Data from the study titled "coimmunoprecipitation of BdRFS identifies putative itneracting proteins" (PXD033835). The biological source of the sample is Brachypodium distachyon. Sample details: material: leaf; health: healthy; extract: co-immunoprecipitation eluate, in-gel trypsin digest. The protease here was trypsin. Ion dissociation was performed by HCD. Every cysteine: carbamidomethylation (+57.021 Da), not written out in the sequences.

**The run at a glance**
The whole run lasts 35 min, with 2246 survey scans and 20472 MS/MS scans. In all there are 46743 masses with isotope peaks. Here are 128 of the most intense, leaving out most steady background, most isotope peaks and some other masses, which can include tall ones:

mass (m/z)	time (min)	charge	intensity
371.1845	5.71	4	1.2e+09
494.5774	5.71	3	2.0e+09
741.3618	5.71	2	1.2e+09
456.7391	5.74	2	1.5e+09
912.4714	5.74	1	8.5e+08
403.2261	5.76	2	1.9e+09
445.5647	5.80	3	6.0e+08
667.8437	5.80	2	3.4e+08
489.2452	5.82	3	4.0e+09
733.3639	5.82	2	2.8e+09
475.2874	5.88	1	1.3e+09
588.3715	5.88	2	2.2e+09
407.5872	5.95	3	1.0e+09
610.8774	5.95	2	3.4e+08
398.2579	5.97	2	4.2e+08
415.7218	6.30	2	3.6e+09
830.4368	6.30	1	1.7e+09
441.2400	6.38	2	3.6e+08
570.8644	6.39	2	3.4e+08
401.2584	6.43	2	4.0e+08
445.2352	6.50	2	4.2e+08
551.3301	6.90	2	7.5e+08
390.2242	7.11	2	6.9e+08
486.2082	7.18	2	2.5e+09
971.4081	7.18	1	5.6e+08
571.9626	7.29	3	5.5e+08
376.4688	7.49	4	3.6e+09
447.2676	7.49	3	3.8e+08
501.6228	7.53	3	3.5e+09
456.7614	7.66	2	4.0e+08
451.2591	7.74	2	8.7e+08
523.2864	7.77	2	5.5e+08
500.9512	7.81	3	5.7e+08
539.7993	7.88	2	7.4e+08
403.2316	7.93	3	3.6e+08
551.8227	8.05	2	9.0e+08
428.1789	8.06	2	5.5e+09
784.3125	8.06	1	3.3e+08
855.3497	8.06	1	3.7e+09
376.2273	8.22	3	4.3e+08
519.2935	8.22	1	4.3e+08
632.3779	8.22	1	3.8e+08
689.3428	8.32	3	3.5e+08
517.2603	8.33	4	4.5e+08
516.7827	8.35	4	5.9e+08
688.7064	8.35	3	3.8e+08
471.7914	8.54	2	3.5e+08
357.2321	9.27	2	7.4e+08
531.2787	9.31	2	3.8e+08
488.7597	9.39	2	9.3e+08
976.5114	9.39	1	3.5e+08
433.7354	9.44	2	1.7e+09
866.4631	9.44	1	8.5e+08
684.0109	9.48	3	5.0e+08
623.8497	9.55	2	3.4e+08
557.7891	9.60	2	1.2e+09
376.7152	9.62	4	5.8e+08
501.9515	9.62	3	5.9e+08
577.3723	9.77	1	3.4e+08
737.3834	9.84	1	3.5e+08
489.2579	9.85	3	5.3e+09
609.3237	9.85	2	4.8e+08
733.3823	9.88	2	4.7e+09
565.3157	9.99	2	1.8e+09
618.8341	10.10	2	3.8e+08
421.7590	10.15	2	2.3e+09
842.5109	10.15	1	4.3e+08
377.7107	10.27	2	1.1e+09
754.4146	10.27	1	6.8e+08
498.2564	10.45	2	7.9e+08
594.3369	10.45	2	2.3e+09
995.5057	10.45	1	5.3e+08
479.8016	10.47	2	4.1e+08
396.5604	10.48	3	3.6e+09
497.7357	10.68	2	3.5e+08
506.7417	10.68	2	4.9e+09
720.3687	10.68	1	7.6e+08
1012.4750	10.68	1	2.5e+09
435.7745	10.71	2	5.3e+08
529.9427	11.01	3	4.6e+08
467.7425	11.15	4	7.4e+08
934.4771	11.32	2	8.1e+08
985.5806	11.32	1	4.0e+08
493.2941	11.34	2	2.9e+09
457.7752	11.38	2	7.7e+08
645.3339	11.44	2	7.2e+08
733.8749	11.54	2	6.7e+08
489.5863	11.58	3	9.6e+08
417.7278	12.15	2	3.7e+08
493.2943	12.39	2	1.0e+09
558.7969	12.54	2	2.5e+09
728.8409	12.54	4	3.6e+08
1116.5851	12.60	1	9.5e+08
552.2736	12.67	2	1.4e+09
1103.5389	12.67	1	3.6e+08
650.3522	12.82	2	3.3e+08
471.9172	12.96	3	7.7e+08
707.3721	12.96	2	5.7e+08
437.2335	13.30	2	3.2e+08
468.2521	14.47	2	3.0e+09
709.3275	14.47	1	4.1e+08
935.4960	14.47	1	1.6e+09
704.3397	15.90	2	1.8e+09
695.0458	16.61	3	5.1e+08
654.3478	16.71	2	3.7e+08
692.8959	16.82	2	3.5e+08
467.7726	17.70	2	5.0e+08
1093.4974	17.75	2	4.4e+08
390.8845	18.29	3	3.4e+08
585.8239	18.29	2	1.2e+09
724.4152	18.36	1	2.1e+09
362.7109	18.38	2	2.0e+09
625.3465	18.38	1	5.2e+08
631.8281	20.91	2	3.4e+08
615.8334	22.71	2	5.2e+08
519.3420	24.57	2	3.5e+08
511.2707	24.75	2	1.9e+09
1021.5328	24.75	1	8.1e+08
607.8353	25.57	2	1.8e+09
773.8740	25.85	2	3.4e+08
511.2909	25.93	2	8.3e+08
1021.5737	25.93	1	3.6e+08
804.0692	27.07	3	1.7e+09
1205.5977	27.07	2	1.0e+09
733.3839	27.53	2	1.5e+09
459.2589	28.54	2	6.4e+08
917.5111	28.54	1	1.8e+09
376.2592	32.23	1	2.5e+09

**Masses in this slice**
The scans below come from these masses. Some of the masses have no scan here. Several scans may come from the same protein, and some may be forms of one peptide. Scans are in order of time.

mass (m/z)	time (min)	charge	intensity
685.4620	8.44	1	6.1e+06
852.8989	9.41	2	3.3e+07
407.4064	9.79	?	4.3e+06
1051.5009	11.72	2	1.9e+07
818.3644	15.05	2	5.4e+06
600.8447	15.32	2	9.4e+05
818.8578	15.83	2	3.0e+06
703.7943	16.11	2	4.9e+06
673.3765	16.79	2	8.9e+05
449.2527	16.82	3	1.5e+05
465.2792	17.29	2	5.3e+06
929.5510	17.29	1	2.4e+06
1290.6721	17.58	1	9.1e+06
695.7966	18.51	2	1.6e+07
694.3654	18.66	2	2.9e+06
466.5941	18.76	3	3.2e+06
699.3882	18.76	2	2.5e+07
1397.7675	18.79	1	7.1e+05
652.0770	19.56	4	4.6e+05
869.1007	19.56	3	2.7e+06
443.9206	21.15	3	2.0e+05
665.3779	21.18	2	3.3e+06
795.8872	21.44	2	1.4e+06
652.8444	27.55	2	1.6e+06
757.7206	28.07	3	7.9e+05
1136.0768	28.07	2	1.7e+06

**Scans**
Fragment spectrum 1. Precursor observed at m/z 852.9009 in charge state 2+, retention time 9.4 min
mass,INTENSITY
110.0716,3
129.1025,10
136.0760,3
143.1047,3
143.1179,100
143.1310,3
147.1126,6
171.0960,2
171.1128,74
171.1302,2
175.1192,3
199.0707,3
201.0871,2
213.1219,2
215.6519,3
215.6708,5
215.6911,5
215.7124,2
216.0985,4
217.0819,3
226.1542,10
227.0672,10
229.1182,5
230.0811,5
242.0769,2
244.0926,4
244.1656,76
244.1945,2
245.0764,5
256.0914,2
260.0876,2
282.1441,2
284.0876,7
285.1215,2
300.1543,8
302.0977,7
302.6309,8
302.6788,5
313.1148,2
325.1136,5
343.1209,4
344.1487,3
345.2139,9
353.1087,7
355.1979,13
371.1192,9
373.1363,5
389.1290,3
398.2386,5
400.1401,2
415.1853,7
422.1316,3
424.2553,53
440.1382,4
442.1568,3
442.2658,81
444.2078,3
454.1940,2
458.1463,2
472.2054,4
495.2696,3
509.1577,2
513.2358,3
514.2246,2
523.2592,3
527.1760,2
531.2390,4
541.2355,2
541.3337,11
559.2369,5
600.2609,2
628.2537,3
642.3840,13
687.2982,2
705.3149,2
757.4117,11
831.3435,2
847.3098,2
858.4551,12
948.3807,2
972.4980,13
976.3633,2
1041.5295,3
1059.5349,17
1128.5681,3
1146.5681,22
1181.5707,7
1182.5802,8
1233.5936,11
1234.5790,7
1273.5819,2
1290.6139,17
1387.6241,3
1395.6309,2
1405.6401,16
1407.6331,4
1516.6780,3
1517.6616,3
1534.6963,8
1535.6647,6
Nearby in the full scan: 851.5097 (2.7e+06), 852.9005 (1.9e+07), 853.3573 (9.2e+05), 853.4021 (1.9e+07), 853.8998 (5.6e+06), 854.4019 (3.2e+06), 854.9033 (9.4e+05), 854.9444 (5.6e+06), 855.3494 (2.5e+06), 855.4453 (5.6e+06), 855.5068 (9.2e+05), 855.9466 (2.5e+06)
Best match: AVEDGSSSNTDTVPTPK
Confidence: 99%
Close rivals: none found
Fragment ions: 129.10 y1-H2O | 143.12 a2 | 147.11 y1 | 171.11 b2 | 199.07 int(TD-H2O) | 216.10 int(NT) | 217.08 int(TD) | 226.15 y2-H2O | 227.07 int(ED-H2O) | 229.12 int(VE) | 242.08 int(DGS-H2O) | 244.17 y2 | 245.08 int(ED) | 260.09 int(DGS) | 282.14 b3-H2O | 284.09 int(EDG-H2O) | 300.15 b3 | 302.10 int(EDG) | 345.21 y3 | 389.13 int(EDGS) | 415.19 b4 | 424.26 y4-H2O | 442.27 y4 | 444.21 a5 | 454.19 b5-H2O | 472.21 b5 | 531.24 a6 | 541.24 b6-H2O | 541.33 y5 | 559.24 b6 | 628.25 b7-H2O | 642.38 y6 | 757.41 y7 | 858.46 y8 | 948.38 b10 | 972.50 y9 | 1041.53 y10-H2O | 1059.53 y10 | 1128.57 y11-H2O | 1146.57 y11 | 1233.59 y12 | 1273.58 y13-NH3 | 1290.61 y13 | 1387.62 y14-H2O | 1405.64 y14 | 1516.68 y15-H2O | 1517.66 y15-NH3 | 1534.70 y15

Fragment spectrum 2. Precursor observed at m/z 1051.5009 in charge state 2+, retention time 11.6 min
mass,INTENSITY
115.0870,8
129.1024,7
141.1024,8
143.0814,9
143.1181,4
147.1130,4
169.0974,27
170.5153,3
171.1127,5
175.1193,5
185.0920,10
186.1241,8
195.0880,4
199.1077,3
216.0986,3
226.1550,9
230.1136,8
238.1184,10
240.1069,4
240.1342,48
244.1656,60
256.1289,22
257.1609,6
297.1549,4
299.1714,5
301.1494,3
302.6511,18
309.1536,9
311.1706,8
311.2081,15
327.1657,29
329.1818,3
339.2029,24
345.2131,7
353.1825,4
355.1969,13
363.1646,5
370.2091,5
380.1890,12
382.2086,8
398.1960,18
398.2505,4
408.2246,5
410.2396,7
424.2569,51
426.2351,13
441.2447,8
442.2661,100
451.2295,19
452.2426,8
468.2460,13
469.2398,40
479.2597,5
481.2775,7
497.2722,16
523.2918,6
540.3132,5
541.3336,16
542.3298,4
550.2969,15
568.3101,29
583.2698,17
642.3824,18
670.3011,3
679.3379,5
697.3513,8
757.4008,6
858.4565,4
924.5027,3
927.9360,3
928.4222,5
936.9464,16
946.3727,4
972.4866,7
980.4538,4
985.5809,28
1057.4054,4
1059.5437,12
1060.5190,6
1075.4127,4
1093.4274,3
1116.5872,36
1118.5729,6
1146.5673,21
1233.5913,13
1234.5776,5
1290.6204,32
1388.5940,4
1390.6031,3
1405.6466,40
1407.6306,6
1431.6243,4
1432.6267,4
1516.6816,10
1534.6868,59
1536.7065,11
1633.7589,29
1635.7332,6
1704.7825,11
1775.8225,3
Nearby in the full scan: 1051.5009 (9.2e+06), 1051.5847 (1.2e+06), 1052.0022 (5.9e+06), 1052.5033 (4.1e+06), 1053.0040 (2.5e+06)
Relative to scan 1, this peptide measures about 397.20 Da heavier. Shared peaks include that scan's y8, y9, y10, y11, y12, y13, y14 and y15. Moved by the same mass: scan 1's b2 to 568.31 (b7 here), b3 to 697.35 (b8 here).
Best match: AASPAAVEDGSSSNTDTVPTPK
Confidence: 99%
Close rivals: none found
Fragment ions: 115.09 a2 | 129.10 y1-H2O | 141.10 int(PA-CO) | 143.08 b2 | 143.12 int(AV-CO) | 147.11 y1 | 169.10 int(PA) | 171.11 int(AV) | 185.09 int(SP) | 199.11 int(PT) | 216.10 int(NT) | 226.16 y2-H2O | 230.11 b3 | 238.12 int(ASP-H2O) | 240.13 int(PAA) | 244.17 y2 | 256.13 int(ASP) | 299.17 a4 | 309.15 b4-H2O | 327.17 b4 | 339.20 int(PAAV) | 345.21 y3 | 380.19 b5-H2O | 424.26 y4-H2O | 441.24 a6 | 442.27 y4 | 451.23 b6-H2O | 468.25 int(PAAVE) | 469.24 b6 | 540.31 a7 | 541.33 y5 | 550.30 b7-H2O | 568.31 b7 | 583.27 int(PAAVED) | 642.38 y6 | 679.34 b8-H2O | 697.35 b8 | 757.40 y7 | 858.46 y8 | 927.94 y19-H2O^2 | 928.42 y19-NH3^2 | 936.95 y19^2 | 972.49 y9 | 980.45 y20^2 | 1059.54 y10 | 1146.57 y11 | 1233.59 y12 | 1290.62 y13 | 1405.65 y14 | 1516.68 y15-H2O | 1534.69 y15 | 1633.76 y16 | 1704.78 y17 | 1775.82 y18

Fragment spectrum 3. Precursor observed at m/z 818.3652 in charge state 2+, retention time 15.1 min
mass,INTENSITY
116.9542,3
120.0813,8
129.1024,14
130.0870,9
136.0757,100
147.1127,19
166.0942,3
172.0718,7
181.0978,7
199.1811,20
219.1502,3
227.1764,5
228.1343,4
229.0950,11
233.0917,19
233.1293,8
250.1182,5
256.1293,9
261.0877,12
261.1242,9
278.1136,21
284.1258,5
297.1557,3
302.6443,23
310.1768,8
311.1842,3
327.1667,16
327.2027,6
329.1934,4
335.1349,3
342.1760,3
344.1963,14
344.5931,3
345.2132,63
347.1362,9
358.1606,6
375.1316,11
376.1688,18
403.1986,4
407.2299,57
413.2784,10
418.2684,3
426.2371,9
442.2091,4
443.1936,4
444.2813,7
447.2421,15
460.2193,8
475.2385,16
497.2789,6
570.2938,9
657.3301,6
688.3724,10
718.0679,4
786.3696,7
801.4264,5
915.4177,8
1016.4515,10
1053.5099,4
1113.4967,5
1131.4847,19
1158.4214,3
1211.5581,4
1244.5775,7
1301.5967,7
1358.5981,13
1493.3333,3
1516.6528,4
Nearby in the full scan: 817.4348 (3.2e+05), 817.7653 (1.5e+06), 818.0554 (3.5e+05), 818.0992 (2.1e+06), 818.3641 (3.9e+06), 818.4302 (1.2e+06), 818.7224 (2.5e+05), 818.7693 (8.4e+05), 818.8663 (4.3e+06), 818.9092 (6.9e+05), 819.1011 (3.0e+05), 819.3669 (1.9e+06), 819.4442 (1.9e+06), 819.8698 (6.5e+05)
Best match: YNGGLDTEESYPYK
Confidence: 99%
Close rivals: none found
Fragment ions: 129.10 y1-H2O | 130.09 y1-NH3 | 136.08 imm Y | 147.11 y1 | 172.07 int(NG) | 228.13 int(GGL) | 229.10 int(NGG) | 233.13 int(YP-CO) | 250.12 a2 | 261.09 b2-NH3 | 261.12 int(YP) | 278.11 b2 | 310.18 y2 | 335.13 b3 | 342.18 int(NGGL) | 375.13 b4-NH3 | 407.23 y3 | 570.29 y4 | 657.33 y5 | 786.37 y6 | 915.42 y7 | 1016.45 y8 | 1131.48 y9 | 1244.58 y10 | 1301.60 y11 | 1358.60 y12

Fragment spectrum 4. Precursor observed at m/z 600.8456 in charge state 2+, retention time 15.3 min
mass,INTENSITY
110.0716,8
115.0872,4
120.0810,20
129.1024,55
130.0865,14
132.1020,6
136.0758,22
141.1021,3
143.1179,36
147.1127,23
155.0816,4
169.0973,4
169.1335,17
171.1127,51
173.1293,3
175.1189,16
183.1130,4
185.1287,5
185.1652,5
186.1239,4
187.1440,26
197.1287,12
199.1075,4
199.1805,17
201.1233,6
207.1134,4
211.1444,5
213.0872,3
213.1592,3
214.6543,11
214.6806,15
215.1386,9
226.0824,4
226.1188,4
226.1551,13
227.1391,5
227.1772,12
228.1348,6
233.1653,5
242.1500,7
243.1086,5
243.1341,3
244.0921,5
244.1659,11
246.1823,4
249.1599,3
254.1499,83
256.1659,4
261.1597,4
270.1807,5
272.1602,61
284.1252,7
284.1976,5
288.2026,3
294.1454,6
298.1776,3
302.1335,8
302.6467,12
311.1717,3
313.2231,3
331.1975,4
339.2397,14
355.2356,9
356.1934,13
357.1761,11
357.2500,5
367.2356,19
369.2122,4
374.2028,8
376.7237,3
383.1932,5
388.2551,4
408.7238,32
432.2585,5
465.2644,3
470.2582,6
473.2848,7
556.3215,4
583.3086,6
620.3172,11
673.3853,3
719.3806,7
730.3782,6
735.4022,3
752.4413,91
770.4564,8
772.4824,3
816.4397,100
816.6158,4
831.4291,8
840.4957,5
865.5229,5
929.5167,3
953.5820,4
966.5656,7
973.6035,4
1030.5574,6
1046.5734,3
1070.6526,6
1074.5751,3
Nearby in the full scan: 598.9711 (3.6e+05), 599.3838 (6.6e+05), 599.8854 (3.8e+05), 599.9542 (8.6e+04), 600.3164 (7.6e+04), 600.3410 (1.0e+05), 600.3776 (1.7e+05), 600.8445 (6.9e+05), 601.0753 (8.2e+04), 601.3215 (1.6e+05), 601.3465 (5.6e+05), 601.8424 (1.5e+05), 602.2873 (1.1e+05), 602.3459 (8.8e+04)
Best match: AVTIPVM[Oxidation]AK[Formyl]AR
Confidence: 90%
Close rivals: none found
Fragment ions: 143.12 a2 | 171.11 b2 | 175.12 y1 | 244.17 a3 | 254.15 b3-H2O | 272.16 b3 | 367.24 b4-H2O | 376.72 y7-CH4SO^2 | 408.72 y7^2 | 465.26 y8^2 | 473.28 y4 | 556.32 y10-H2O^2 | 620.32 y5 | 719.38 y6 | 752.44 y7-CH4SO | 816.44 y7 | 865.52 y8-CH4SO | 929.52 y8 | 966.57 y9-CH4SO

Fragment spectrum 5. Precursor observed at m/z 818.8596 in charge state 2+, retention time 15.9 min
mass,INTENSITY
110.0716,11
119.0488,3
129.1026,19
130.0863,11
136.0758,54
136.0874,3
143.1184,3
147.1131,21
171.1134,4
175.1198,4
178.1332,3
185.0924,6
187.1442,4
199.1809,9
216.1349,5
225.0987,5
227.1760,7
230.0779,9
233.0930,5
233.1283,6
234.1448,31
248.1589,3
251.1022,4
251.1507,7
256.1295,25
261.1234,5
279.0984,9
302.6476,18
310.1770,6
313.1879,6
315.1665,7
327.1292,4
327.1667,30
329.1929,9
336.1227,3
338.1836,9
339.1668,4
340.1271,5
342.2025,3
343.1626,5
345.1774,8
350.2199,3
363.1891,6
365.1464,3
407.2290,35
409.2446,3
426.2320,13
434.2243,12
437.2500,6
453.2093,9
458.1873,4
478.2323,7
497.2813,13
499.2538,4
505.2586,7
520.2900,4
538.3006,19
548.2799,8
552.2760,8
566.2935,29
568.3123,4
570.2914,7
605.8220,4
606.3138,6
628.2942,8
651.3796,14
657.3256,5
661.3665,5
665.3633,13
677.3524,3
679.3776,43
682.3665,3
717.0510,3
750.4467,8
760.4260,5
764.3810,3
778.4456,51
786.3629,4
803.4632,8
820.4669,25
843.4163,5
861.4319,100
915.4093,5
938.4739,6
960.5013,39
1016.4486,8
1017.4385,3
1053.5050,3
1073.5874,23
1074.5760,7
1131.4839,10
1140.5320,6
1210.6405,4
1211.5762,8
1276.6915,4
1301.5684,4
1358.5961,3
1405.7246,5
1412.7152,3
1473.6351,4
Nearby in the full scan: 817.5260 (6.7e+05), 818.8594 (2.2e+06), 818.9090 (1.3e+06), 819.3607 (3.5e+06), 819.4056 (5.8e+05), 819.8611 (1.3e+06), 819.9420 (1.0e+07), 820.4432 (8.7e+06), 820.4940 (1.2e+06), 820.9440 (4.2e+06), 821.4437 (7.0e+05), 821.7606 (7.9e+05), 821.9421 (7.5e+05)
Compared with scan 3, the neutral mass is about 0.99 Da heavier. Shared peaks include that scan's y4, y5, y6, y7, y8, y9, y11 and y12. Moved by the same mass: scan 3's b2 to 279.10, b3 to 336.12.
Best match: YN[Deamidated]GGLDTEESYPYK
Confidence: 99%
Close rivals: none found
Fragment ions: 129.10 y1-H2O | 130.09 y1-NH3 | 136.08 imm Y | 147.11 y1 | 251.10 a2 | 279.10 b2 | 310.18 y2 | 336.12 b3 | 407.23 y3 | 570.29 y4 | 657.33 y5 | 786.36 y6 | 915.41 y7 | 1016.45 y8 | 1131.48 y9 | 1301.57 y11 | 1358.60 y12 | 1473.64 y13

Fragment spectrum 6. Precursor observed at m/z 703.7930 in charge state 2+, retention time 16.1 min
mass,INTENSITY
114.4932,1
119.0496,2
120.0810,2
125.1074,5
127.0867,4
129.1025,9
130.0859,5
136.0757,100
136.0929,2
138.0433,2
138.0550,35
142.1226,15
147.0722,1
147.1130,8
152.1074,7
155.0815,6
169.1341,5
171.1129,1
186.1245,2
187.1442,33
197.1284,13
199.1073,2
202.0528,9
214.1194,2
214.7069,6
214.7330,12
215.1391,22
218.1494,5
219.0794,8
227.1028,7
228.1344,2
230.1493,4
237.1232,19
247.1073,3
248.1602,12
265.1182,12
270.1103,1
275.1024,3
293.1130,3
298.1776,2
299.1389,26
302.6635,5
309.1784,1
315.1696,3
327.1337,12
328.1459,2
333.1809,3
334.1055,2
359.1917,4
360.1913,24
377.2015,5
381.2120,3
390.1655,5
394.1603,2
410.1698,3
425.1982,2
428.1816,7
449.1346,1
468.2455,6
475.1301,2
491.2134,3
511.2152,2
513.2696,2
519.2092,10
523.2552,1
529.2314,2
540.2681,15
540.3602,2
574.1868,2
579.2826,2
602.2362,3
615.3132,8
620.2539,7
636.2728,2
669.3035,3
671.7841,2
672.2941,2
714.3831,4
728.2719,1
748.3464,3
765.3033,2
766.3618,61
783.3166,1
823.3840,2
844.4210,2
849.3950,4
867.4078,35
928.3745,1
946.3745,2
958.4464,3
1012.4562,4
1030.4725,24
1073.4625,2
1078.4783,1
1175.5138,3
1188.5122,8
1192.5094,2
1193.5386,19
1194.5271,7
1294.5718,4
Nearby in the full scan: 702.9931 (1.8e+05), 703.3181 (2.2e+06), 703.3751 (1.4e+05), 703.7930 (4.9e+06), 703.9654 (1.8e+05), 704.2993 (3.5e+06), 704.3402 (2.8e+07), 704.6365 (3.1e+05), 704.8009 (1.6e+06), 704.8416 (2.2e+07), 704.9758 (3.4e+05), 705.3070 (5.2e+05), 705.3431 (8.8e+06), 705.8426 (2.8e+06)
Best match: AM[Oxidation]DDDEVFSYAK
Confidence: 99%
Close rivals: none found
Fragment ions: 120.08 imm F | 129.10 y1-H2O | 130.09 y1-NH3 | 136.08 imm Y | 147.11 y1 | 155.08 b2-CH4SO | 218.15 y2 | 219.08 b2 | 270.11 b3-CH4SO | 334.11 b3 | 381.21 y3 | 449.13 b4 | 468.25 y4 | 475.13 int(DDDE) | 491.21 int(DEVF) | 615.31 y5 | 714.38 y6 | 728.27 b7-CH4SO | 958.45 y8 | 1073.46 y9 | 1188.51 y10
Likely interfering peptide: LTYYTPEYETK, 2+, precursor 704.34. Ions: 215.14 b2 | 248.16 y2 | 377.20 y3 | 540.27 y4 | 669.30 y5 | 766.36 y6 | 867.41 y7 | 1030.47 y8 | 1193.54 y9

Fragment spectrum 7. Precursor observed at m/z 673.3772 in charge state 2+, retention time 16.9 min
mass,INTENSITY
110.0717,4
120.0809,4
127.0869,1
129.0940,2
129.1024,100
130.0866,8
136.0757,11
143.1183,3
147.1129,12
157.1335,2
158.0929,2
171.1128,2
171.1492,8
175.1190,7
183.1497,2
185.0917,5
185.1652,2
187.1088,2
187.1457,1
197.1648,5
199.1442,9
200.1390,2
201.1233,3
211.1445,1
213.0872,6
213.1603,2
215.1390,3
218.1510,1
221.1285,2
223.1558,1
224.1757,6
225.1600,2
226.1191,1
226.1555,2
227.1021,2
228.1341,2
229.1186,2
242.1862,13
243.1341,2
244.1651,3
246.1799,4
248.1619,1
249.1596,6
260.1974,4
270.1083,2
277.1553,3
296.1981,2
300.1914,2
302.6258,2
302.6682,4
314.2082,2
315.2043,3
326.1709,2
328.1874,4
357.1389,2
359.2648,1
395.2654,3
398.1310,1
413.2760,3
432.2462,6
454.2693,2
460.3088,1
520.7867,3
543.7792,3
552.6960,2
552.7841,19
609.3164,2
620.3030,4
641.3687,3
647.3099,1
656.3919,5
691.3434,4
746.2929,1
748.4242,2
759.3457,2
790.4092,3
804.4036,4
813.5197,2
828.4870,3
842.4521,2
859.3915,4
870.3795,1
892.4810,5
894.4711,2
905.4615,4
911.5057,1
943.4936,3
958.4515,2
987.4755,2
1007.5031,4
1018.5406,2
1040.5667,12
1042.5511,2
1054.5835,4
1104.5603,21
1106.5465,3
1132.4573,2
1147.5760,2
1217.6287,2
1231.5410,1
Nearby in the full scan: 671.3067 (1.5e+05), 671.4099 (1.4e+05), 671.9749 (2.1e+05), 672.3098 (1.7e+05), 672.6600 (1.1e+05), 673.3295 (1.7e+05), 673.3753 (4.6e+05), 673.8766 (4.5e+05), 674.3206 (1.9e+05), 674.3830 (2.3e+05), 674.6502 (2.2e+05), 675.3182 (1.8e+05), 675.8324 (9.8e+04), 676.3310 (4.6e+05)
Best match: KLPDGSLM[Oxidation]EIVK
Confidence: 99%
Close rivals: none found
Fragment ions: 129.10 y1-H2O | 130.09 y1-NH3 | 147.11 y1 | 224.18 b2-H2O | 225.16 b2-NH3 | 242.19 b2 | 246.18 y2 | 270.11 int(PDG) | 326.17 int(LPD) | 357.14 int(PDGS) | 359.26 y3 | 454.27 b4 | 520.79 y10-CH4SO^2 | 543.78 y10-H2O^2 | 552.78 y10^2 | 609.32 y11^2 | 641.37 precursor-CH4SO^2 | 748.42 y6 | 828.49 y8-CH4SO | 892.48 y8 | 987.48 b9 | 1007.50 y9 | 1040.57 y10-CH4SO | 1104.56 y10 | 1217.63 y11

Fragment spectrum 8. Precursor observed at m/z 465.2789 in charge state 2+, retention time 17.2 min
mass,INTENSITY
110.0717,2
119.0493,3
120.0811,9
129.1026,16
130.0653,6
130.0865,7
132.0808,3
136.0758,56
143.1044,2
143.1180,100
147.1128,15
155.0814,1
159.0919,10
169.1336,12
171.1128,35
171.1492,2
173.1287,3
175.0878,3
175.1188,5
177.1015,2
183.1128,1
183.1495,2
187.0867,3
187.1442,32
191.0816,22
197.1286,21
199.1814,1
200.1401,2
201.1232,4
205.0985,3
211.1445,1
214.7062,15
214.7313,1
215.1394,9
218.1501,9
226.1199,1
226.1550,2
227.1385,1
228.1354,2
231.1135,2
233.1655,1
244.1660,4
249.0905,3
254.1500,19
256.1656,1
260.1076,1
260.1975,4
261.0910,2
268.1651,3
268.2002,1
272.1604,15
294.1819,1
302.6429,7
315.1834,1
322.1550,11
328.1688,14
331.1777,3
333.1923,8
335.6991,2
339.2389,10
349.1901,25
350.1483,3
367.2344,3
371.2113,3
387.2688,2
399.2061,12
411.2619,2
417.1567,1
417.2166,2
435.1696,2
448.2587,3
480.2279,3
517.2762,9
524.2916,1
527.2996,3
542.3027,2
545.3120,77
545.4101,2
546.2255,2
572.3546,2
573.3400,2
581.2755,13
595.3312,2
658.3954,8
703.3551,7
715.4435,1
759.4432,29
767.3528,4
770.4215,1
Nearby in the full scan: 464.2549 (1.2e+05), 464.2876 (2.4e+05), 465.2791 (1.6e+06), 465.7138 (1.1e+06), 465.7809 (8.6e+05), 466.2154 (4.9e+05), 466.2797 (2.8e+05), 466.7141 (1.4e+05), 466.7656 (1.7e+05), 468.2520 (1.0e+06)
Against scan 4, this peptide measures about 271.13 Da lighter. Recurring here: that scan's b2 and b3. Moved by the same mass: that scan's y5 to 349.19 (y3 here), y6 to 448.26 (y4 here), y7 to 545.31 (y5 here), y8 to 658.40 (y6 here).
Best match: AVTIPVMAK
Confidence: 99%
Close rivals: none found
Fragment ions: 129.10 y1-H2O | 130.09 y1-NH3 | 143.12 a2 | 147.11 y1 | 169.13 int(PV-CO) | 171.11 b2 | 183.15 int(IP-CO) | 187.14 int(TI-CO) | 197.13 int(PV) | 200.14 y2-H2O | 201.12 y2-NH3 | 211.14 int(IP) | 215.14 int(TI) | 218.15 y2 | 244.17 a3 | 254.15 b3-H2O | 272.16 b3 | 328.17 int(PVM) | 331.18 y3-H2O | 349.19 y3 | 367.23 b4-H2O | 399.21 int(PVMA) | 411.26 int(VTIP) | 448.26 y4 | 545.31 y5 | 658.40 y6 | 759.44 y7

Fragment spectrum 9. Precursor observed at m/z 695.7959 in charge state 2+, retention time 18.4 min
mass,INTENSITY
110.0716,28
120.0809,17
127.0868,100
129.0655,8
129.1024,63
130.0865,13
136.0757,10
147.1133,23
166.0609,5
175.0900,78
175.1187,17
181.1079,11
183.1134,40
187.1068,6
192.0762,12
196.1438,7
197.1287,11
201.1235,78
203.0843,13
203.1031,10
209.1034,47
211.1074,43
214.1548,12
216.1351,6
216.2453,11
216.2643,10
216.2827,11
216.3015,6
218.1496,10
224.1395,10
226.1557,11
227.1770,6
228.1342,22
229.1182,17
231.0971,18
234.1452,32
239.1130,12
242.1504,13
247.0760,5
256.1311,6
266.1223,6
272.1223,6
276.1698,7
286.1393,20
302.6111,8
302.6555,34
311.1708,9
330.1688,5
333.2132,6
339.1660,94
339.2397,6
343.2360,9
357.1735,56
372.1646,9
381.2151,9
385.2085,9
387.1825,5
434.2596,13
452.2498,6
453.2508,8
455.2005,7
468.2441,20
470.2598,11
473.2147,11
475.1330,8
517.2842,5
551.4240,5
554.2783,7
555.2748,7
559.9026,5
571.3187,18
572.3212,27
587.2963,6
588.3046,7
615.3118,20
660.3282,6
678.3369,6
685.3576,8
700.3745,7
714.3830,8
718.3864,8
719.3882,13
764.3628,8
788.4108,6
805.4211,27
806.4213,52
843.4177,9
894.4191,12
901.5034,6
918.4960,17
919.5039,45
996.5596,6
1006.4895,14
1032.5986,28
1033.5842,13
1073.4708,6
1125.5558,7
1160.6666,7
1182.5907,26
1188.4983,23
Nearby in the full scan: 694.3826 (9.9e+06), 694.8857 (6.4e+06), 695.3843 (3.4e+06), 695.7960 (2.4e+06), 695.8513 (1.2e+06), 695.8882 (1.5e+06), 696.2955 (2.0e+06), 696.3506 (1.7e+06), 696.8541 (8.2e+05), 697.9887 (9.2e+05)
Relative to scan 6, this peptide measures about 15.99 Da lighter. Recurring here: that scan's y1, y2, y3, y4, y5, y6, y9 and y10. Shifted by that mass: that scan's b2 to 203.08.
Best match: AMDDDEVFSYAK
Confidence: 99%
Close rivals: none found
Fragment ions: 120.08 imm F | 129.10 y1-H2O | 130.09 y1-NH3 | 136.08 imm Y | 147.11 y1 | 175.09 a2 | 201.12 y2-NH3 | 203.08 b2 | 218.15 y2 | 381.22 y3 | 468.24 y4 | 615.31 y5 | 714.38 y6 | 843.42 y7 | 1073.47 y9 | 1188.50 y10
Likely interfering peptide: EVQLISFHTVSK, 2+, precursor 694.38. Ions: 229.12 b2 | 234.15 y2 | 333.21 y3 | 357.17 b3 | 434.26 y4 | 470.26 b4 | 571.32 y5 | 718.39 y6 | 805.42 y7 | 918.50 y8

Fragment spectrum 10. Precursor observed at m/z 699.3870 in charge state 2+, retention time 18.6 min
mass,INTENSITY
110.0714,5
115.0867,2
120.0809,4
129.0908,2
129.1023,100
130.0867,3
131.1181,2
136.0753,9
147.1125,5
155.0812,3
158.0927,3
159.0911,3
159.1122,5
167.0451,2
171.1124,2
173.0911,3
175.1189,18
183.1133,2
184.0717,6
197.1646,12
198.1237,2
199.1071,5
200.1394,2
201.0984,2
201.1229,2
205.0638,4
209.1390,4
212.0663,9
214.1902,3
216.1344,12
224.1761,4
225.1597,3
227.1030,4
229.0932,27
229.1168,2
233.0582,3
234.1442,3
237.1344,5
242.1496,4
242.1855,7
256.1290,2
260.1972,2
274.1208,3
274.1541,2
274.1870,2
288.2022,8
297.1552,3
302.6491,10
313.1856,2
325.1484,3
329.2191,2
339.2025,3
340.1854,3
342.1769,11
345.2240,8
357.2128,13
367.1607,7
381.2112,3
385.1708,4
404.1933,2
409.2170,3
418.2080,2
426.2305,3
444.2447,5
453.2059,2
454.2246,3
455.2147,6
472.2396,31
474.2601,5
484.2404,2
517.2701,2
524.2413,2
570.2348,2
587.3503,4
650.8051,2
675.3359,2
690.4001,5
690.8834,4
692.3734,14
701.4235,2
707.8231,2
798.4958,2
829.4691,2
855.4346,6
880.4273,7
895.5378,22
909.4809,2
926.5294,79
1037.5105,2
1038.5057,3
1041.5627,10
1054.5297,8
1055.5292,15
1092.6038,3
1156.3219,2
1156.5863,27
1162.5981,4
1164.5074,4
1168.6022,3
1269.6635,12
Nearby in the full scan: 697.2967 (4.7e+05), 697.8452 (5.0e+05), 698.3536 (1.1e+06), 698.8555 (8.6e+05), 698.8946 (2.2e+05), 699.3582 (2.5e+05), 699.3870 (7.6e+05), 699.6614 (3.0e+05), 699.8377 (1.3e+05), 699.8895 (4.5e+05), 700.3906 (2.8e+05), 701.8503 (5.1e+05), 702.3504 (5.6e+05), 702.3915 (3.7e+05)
Best match: KIDDPELLEAVR
Confidence: 99%
Close rivals: none found
Fragment ions: 158.09 y1-NH3 | 175.12 y1 | 214.19 a2 | 224.18 b2-H2O | 225.16 b2-NH3 | 242.19 b2 | 274.19 y2 | 329.22 a3 | 339.20 b3-H2O | 340.19 b3-NH3 | 345.22 y3 | 357.21 b3 | 444.24 a4 | 454.22 b4-H2O | 455.21 b4-NH3 | 472.24 b4 | 587.35 y5 | 829.47 y7 | 926.53 y8 | 1041.56 y9 | 1156.59 y10 | 1269.66 y11
Likely interfering peptide: NNIQAYPSVSFR, 2+, precursor 698.36. Ions: 229.09 b2 | 342.18 b3 | 409.22 y3 | 692.37 y6 | 855.43 y7 | 1054.53 y9

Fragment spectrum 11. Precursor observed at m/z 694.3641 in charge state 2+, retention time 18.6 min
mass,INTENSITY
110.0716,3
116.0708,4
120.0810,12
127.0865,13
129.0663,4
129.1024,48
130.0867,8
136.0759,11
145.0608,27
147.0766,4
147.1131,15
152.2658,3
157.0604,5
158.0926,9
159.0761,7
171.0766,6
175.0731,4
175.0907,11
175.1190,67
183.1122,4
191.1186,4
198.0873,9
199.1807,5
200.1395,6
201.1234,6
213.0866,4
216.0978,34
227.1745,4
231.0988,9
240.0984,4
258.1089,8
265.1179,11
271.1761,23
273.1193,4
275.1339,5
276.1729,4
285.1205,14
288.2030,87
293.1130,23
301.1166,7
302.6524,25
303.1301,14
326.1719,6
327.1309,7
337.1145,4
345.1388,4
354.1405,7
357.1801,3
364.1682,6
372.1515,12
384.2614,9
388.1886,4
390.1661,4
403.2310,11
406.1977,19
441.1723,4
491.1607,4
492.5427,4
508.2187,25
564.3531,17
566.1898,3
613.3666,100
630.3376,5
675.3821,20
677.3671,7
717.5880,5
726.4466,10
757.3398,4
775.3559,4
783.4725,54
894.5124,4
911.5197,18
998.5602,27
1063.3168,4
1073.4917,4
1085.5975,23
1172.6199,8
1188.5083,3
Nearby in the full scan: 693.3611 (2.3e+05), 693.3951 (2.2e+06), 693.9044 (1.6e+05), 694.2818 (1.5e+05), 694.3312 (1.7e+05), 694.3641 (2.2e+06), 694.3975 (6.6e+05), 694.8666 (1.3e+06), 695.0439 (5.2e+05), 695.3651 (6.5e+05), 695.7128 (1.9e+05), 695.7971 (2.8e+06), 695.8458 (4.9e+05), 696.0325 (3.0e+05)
Best match: SGASSSQGLPIDLR
Confidence: 99%
Close rivals: none found
Fragment ions: 129.07 int(GA) | 145.06 b2 | 147.08 int(SS-CO) | 157.06 int(SS-H2O) | 158.09 y1-NH3 | 159.08 int(AS) | 175.07 int(SS) | 175.12 y1 | 198.09 b3-H2O | 216.10 b3 | 271.18 y2-NH3 | 273.12 int(SQG) | 275.13 a4 | 285.12 b4-H2O | 288.20 y2 | 303.13 b4 | 326.17 int(PID) | 372.15 b5-H2O | 390.17 b5 | 403.23 y3 | 613.37 y5 | 726.45 y6 | 757.34 b9-H2O | 775.36 b9 | 783.47 y7 | 894.51 y8-NH3 | 911.52 y8 | 998.56 y9 | 1085.60 y10 | 1172.62 y11

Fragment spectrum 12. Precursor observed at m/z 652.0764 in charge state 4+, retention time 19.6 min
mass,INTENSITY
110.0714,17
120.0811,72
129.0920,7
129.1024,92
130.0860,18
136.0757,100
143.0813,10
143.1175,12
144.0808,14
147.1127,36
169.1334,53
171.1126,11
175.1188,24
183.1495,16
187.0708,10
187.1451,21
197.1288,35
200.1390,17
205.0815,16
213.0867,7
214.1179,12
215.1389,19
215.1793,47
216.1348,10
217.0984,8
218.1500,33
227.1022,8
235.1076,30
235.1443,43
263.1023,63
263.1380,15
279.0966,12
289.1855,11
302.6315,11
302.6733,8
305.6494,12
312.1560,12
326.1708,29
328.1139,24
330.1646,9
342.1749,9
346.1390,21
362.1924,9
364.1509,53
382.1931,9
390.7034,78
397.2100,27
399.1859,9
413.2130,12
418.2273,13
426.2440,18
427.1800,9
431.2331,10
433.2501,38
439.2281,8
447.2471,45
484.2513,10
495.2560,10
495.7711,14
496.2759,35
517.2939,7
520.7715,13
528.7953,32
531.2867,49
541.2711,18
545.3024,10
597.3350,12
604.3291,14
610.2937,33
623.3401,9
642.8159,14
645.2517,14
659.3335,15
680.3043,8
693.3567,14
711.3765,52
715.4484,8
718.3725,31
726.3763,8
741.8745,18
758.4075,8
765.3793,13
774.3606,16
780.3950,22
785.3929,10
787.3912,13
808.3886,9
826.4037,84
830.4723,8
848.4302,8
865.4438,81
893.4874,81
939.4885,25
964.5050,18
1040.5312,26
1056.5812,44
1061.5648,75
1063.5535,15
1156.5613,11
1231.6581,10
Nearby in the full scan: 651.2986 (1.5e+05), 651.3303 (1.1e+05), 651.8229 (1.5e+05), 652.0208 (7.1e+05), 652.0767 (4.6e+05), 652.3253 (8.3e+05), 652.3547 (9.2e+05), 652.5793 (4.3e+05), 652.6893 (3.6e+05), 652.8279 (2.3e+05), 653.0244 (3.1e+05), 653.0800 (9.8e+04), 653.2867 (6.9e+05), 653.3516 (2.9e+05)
Best match: VYPLDAVYDSPDDVPEDVKANKR
Confidence: 90%
Close rivals: none found
Fragment ions: 136.08 imm Y | 175.12 y1 | 235.14 a2 | 263.14 b2 | 342.17 b3-H2O | 528.80 y9^2 | 659.33 b6 | 693.36 y12^2 | 715.45 y6 | 741.87 y13^2 | 758.41 b7 | 785.39 y14^2 | 830.47 y7 | 1056.58 y9

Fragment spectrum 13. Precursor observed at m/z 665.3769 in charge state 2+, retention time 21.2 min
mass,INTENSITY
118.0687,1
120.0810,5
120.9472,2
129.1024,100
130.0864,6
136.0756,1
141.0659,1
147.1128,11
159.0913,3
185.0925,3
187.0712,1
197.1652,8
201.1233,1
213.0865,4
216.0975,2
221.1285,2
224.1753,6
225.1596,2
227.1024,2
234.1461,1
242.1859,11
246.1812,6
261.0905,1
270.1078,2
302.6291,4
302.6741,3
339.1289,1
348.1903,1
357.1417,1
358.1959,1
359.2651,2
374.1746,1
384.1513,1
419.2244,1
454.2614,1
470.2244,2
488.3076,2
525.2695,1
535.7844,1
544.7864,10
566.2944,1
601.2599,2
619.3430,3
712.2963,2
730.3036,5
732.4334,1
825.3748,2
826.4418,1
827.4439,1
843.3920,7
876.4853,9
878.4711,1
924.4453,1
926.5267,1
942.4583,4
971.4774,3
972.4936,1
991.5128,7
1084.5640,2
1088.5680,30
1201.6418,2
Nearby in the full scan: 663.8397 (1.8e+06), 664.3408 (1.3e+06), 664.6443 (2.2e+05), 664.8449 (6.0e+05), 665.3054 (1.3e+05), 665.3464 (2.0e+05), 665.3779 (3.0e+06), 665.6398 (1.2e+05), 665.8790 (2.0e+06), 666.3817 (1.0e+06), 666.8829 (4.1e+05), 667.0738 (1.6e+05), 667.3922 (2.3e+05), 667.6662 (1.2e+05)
Compared with scan 7, this peptide measures about 16.00 Da lighter. The peaks in common include that scan's b2, b4, y1, y2 and y3. Moved by the same mass: scan 7's b9 to 971.48, y6 to 732.43, y8 to 876.49, y9 to 991.51, y10 to 1088.57.
Best match: KLPDGSLMEIVK
Confidence: 99%
Close rivals: none found
Fragment ions: 129.10 y1-H2O | 130.09 y1-NH3 | 147.11 y1 | 224.18 b2-H2O | 225.16 b2-NH3 | 242.19 b2 | 246.18 y2 | 270.11 int(PDG) | 357.14 int(PDGS) | 359.27 y3 | 374.17 int(LME) | 454.26 b4 | 470.22 int(PDGSL) | 488.31 y4 | 535.78 y10-H2O^2 | 544.79 y10^2 | 619.34 y5 | 732.43 y6 | 876.49 y8 | 971.48 b9 | 991.51 y9 | 1084.56 b10 | 1088.57 y10 | 1201.64 y11
Likely interfering peptide: ADSQVFLFANSK, 2+, precursor 663.84. Ions: 187.07 b2 | 234.15 y2 | 348.19 y3 | 419.22 y4 | 566.29 y5 | 826.44 y7

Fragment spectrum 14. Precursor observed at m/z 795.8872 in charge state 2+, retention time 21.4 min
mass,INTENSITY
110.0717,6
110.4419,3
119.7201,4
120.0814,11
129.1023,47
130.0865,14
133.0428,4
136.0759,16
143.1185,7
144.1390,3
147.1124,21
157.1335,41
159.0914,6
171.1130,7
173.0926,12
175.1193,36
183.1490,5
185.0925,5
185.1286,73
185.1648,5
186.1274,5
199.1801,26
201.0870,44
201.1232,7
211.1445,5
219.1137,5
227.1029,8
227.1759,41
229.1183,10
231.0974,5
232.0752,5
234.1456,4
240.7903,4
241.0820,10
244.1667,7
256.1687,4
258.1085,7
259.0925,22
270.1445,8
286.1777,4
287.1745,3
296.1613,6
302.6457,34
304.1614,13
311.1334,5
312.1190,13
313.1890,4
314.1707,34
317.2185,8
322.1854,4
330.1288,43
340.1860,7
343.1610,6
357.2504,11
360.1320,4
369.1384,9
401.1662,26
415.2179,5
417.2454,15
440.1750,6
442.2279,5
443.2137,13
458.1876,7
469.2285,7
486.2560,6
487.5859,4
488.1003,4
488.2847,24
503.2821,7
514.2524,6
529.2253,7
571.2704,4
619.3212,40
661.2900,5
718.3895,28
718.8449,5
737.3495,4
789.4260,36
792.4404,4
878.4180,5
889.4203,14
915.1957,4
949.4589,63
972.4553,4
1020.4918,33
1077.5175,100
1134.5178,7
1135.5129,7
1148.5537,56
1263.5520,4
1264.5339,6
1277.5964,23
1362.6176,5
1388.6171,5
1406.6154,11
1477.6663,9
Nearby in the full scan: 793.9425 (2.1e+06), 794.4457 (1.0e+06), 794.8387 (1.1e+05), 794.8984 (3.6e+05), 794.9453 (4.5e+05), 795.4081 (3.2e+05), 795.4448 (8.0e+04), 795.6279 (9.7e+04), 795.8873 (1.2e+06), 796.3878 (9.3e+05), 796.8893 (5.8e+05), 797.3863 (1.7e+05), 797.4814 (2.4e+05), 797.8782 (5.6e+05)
Best match: LAEEAGACAVMALER
Confidence: 50%
Close rivals: IAEEAGACAVMALER 50%
The sequence fits with Ile and with Leu.
Fragment ions, assuming the first: 133.04 imm C(cam) | 143.12 int(AV-CO) | 157.13 a2 | 171.11 int(AV) | 173.09 int(AE-CO) | 175.12 y1 | 185.13 b2 | 201.09 int(AE) | 231.10 int(EE-CO) | 232.08 int(AC) | 241.08 int(EE-H2O) | 258.11 int(EAG) | 259.09 int(EE) | 286.18 a3 | 296.16 b3-H2O | 304.16 y2 | 312.12 int(AEE-H2O) | 314.17 b3 | 330.13 int(AEE) | 360.13 int(AGAC) | 401.17 int(AEEA) | 415.22 a4 | 417.25 y3 | 443.21 b4 | 486.26 a5 | 488.28 y4 | 514.25 b5 | 571.27 b6 | 619.32 y5 | 718.39 y6 | 789.43 y7 | 949.46 y8 | 972.46 b10 | 1020.49 y9 | 1077.52 y10 | 1148.55 y11 | 1277.60 y12 | 1388.62 y13-H2O | 1477.67 y14

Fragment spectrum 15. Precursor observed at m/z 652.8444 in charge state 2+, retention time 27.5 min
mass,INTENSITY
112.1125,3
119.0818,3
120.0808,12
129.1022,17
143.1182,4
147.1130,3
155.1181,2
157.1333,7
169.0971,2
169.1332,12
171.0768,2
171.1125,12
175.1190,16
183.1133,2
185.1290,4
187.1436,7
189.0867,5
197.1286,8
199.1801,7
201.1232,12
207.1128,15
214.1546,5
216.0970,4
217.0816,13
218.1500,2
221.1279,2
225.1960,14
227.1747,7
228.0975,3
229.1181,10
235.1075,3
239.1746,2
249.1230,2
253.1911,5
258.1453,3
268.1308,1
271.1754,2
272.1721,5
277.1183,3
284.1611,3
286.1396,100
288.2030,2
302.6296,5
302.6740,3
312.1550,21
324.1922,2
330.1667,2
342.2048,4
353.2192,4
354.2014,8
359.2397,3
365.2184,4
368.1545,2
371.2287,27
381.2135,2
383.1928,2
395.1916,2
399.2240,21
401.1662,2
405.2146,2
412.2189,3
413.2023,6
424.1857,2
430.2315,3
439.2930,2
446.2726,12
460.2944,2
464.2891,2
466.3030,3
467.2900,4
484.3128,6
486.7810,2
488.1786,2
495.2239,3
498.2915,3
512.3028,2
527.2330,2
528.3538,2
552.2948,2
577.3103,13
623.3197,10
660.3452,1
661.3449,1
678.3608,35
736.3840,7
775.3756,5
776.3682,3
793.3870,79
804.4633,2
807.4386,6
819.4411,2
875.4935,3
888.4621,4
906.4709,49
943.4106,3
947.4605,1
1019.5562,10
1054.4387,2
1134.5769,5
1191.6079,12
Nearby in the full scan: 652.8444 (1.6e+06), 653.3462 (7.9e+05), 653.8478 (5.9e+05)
Best match: LGDLLDTMSALR
Confidence: 90%
Close rivals: none found
Fragment ions: 143.12 a2 | 157.13 int(AL-CO) | 171.11 b2 | 175.12 y1 | 185.13 int(AL) | 189.09 int(DT-CO) | 199.18 int(LL-CO) | 201.12 int(DL-CO) | 217.08 int(DT) | 227.17 int(LL) | 229.12 int(DL) | 258.15 a3 | 268.13 b3-H2O | 271.18 y2-NH3 | 286.14 b3 | 288.20 y2 | 312.16 int(LDT-H2O) | 330.17 int(LDT) | 342.20 int(DLL) | 359.24 y3 | 371.23 a4 | 381.21 b4-H2O | 399.22 b4 | 446.27 y4 | 484.31 a5 | 512.30 b5 | 577.31 y5 | 660.35 y6-H2O | 678.36 y6 | 775.38 y7-H2O | 776.37 y7-NH3 | 793.39 y7 | 888.46 y8-H2O | 906.47 y8 | 1019.56 y9 | 1134.58 y10 | 1191.61 y11

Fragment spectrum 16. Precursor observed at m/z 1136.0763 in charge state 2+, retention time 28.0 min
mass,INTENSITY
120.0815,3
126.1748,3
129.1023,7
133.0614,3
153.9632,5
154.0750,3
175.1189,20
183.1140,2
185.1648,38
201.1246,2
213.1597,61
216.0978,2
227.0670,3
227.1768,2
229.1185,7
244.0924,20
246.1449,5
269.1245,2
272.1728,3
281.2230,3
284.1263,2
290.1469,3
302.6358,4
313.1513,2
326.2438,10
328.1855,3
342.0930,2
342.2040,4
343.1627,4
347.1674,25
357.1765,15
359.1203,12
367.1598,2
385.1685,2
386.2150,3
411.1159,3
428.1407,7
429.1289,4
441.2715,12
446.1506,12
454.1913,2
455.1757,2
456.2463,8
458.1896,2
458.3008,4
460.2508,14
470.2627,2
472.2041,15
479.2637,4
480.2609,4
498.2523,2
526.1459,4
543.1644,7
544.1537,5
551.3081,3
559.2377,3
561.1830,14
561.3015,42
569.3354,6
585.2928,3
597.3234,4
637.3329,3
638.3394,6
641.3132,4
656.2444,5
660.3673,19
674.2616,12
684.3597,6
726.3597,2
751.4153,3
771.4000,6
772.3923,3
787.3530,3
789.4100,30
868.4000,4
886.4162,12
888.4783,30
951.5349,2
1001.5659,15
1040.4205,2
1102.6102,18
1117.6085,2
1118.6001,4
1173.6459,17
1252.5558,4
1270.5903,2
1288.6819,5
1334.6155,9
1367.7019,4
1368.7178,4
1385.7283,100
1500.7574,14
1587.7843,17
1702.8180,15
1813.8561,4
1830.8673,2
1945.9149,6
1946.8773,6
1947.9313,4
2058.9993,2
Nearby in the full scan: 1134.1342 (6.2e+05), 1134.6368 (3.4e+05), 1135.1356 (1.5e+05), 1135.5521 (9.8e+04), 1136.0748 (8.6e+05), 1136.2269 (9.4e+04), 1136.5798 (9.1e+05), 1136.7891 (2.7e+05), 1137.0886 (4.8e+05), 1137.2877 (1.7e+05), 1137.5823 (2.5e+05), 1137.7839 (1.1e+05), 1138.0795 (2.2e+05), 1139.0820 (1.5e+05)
Best match: VIIDQDSDPDATIVEVTLGDR
Confidence: 99%
Close rivals: none found
Fragment ions: 175.12 y1 | 183.11 int(VT-H2O) | 185.16 a2 | 201.12 int(VT) | 213.16 b2 | 216.10 int(DQ-CO) | 227.18 int(II) | 229.12 int(ID) | 244.09 int(DQ) | 284.13 int(PDA) | 290.15 y2 | 326.24 b3 | 328.19 int(VEV) | 342.20 int(IID) | 347.17 y3 | 357.18 int(IDQ) | 359.12 int(DQD) | 441.27 b4 | 446.15 int(DQDS) | 460.25 y4 | 470.26 int(IIDQ) | 472.20 int(IDQD) | 561.30 y5 | 569.34 b5 | 597.32 int(PDATIV) | 660.37 y6 | 684.36 b6 | 771.40 b7 | 772.39 y7-NH3 | 789.41 y7 | 868.40 b8-H2O | 886.42 b8 | 888.48 y8 | 1001.57 y9 | 1102.61 y10 | 1173.65 y11 | 1252.56 b12-H2O | 1270.59 b12 | 1288.68 y12 | 1367.70 y13-H2O | 1368.72 y13-NH3 | 1385.73 y13 | 1500.76 y14 | 1587.78 y15 | 1702.82 y16 | 1813.86 y17-NH3 | 1830.87 y17 | 1945.91 y18 | 2059.00 y19

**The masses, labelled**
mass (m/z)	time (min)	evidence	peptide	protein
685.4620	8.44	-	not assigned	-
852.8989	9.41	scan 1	AVEDGSSSNTDTVPTPK	ACT domain-containing protein ACR (I1I287)
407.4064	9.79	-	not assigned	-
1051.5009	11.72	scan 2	AASPAAVEDGSSSNTDTVPTPK	ACT domain-containing protein ACR (I1I287)
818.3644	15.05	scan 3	YNGGLDTEESYPYK	Uncharacterized protein (I1IQI0)
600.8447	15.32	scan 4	AVTIPVM[Oxidation]AK[Formyl]AR	PdxS/SNZ N-terminal domain-containing protein (I1H4K1)
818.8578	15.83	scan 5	YN[Deamidated]GGLDTEESYPYK	Uncharacterized protein (I1IQI0)
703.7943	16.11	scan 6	AM[Oxidation]DDDEVFSYAK	PdxS/SNZ N-terminal domain-containing protein (I1H4K1)
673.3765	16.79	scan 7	KLPDGSLM[Oxidation]EIVK	enoyl-[acyl-carrier-protein] reductase (NADH) (I1GXN7)
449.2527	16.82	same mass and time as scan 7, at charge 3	KLPDGSLM[Oxidation]EIVK	enoyl-[acyl-carrier-protein] reductase (NADH) (I1GXN7)
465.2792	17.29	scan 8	AVTIPVMAK	PdxS/SNZ N-terminal domain-containing protein (I1H4K1)
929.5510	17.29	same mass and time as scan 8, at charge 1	AVTIPVMAK	PdxS/SNZ N-terminal domain-containing protein (I1H4K1)
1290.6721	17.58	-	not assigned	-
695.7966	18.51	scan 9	AMDDDEVFSYAK	PdxS/SNZ N-terminal domain-containing protein (I1H4K1)
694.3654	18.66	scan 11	SGASSSQGLPIDLR	enoyl-[acyl-carrier-protein] reductase (NADH) (I1GXN7)
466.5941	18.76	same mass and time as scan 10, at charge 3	KIDDPELLEAVR	ACT domain-containing protein ACR (I1I287)
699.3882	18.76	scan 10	KIDDPELLEAVR	ACT domain-containing protein ACR (I1I287)
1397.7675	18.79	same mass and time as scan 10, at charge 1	KIDDPELLEAVR	ACT domain-containing protein ACR (I1I287)
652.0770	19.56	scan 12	VYPLDAVYDSPDDVPEDVKANKR	enoyl-[acyl-carrier-protein] reductase (NADH) (I1GXN7)
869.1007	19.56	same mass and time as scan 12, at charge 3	VYPLDAVYDSPDDVPEDVKANKR	enoyl-[acyl-carrier-protein] reductase (NADH) (I1GXN7)
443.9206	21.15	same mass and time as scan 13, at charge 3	KLPDGSLMEIVK	enoyl-[acyl-carrier-protein] reductase (NADH) (I1GXN7)
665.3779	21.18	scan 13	KLPDGSLMEIVK	enoyl-[acyl-carrier-protein] reductase (NADH) (I1GXN7)
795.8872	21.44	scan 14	LAEEAGACAVMALER (I or L uncertain)	PdxS/SNZ N-terminal domain-containing protein (I1H4K1)
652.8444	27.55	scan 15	LGDLLDTMSALR	ACT domain-containing protein ACR (I1I287)
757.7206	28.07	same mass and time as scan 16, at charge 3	VIIDQDSDPDATIVEVTLGDR	ACT domain-containing protein ACR (I1I287)
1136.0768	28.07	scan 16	VIIDQDSDPDATIVEVTLGDR	ACT domain-containing protein ACR (I1I287)

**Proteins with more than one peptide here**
- Scans 1, 2, 10, 15 and 16: 5 peptides of ACT domain-containing protein ACR (LOC100823896, I1I287). These scans cover residues 55-109 and 141-152 of its 281 residues.
- Scans 4, 6, 8, 9 and 14: 4 peptides of PdxS/SNZ N-terminal domain-containing protein (LOC100842713, I1H4K1). These scans cover residues 53-67, 93-103 and 196-207 of its 313 residues.
- Scans 7, 11, 12 and 13: 3 peptides of enoyl-[acyl-carrier-protein] reductase (NADH) (LOC100824053, I1GXN7). These scans cover residues 69-82 and 138-172 of its 374 residues.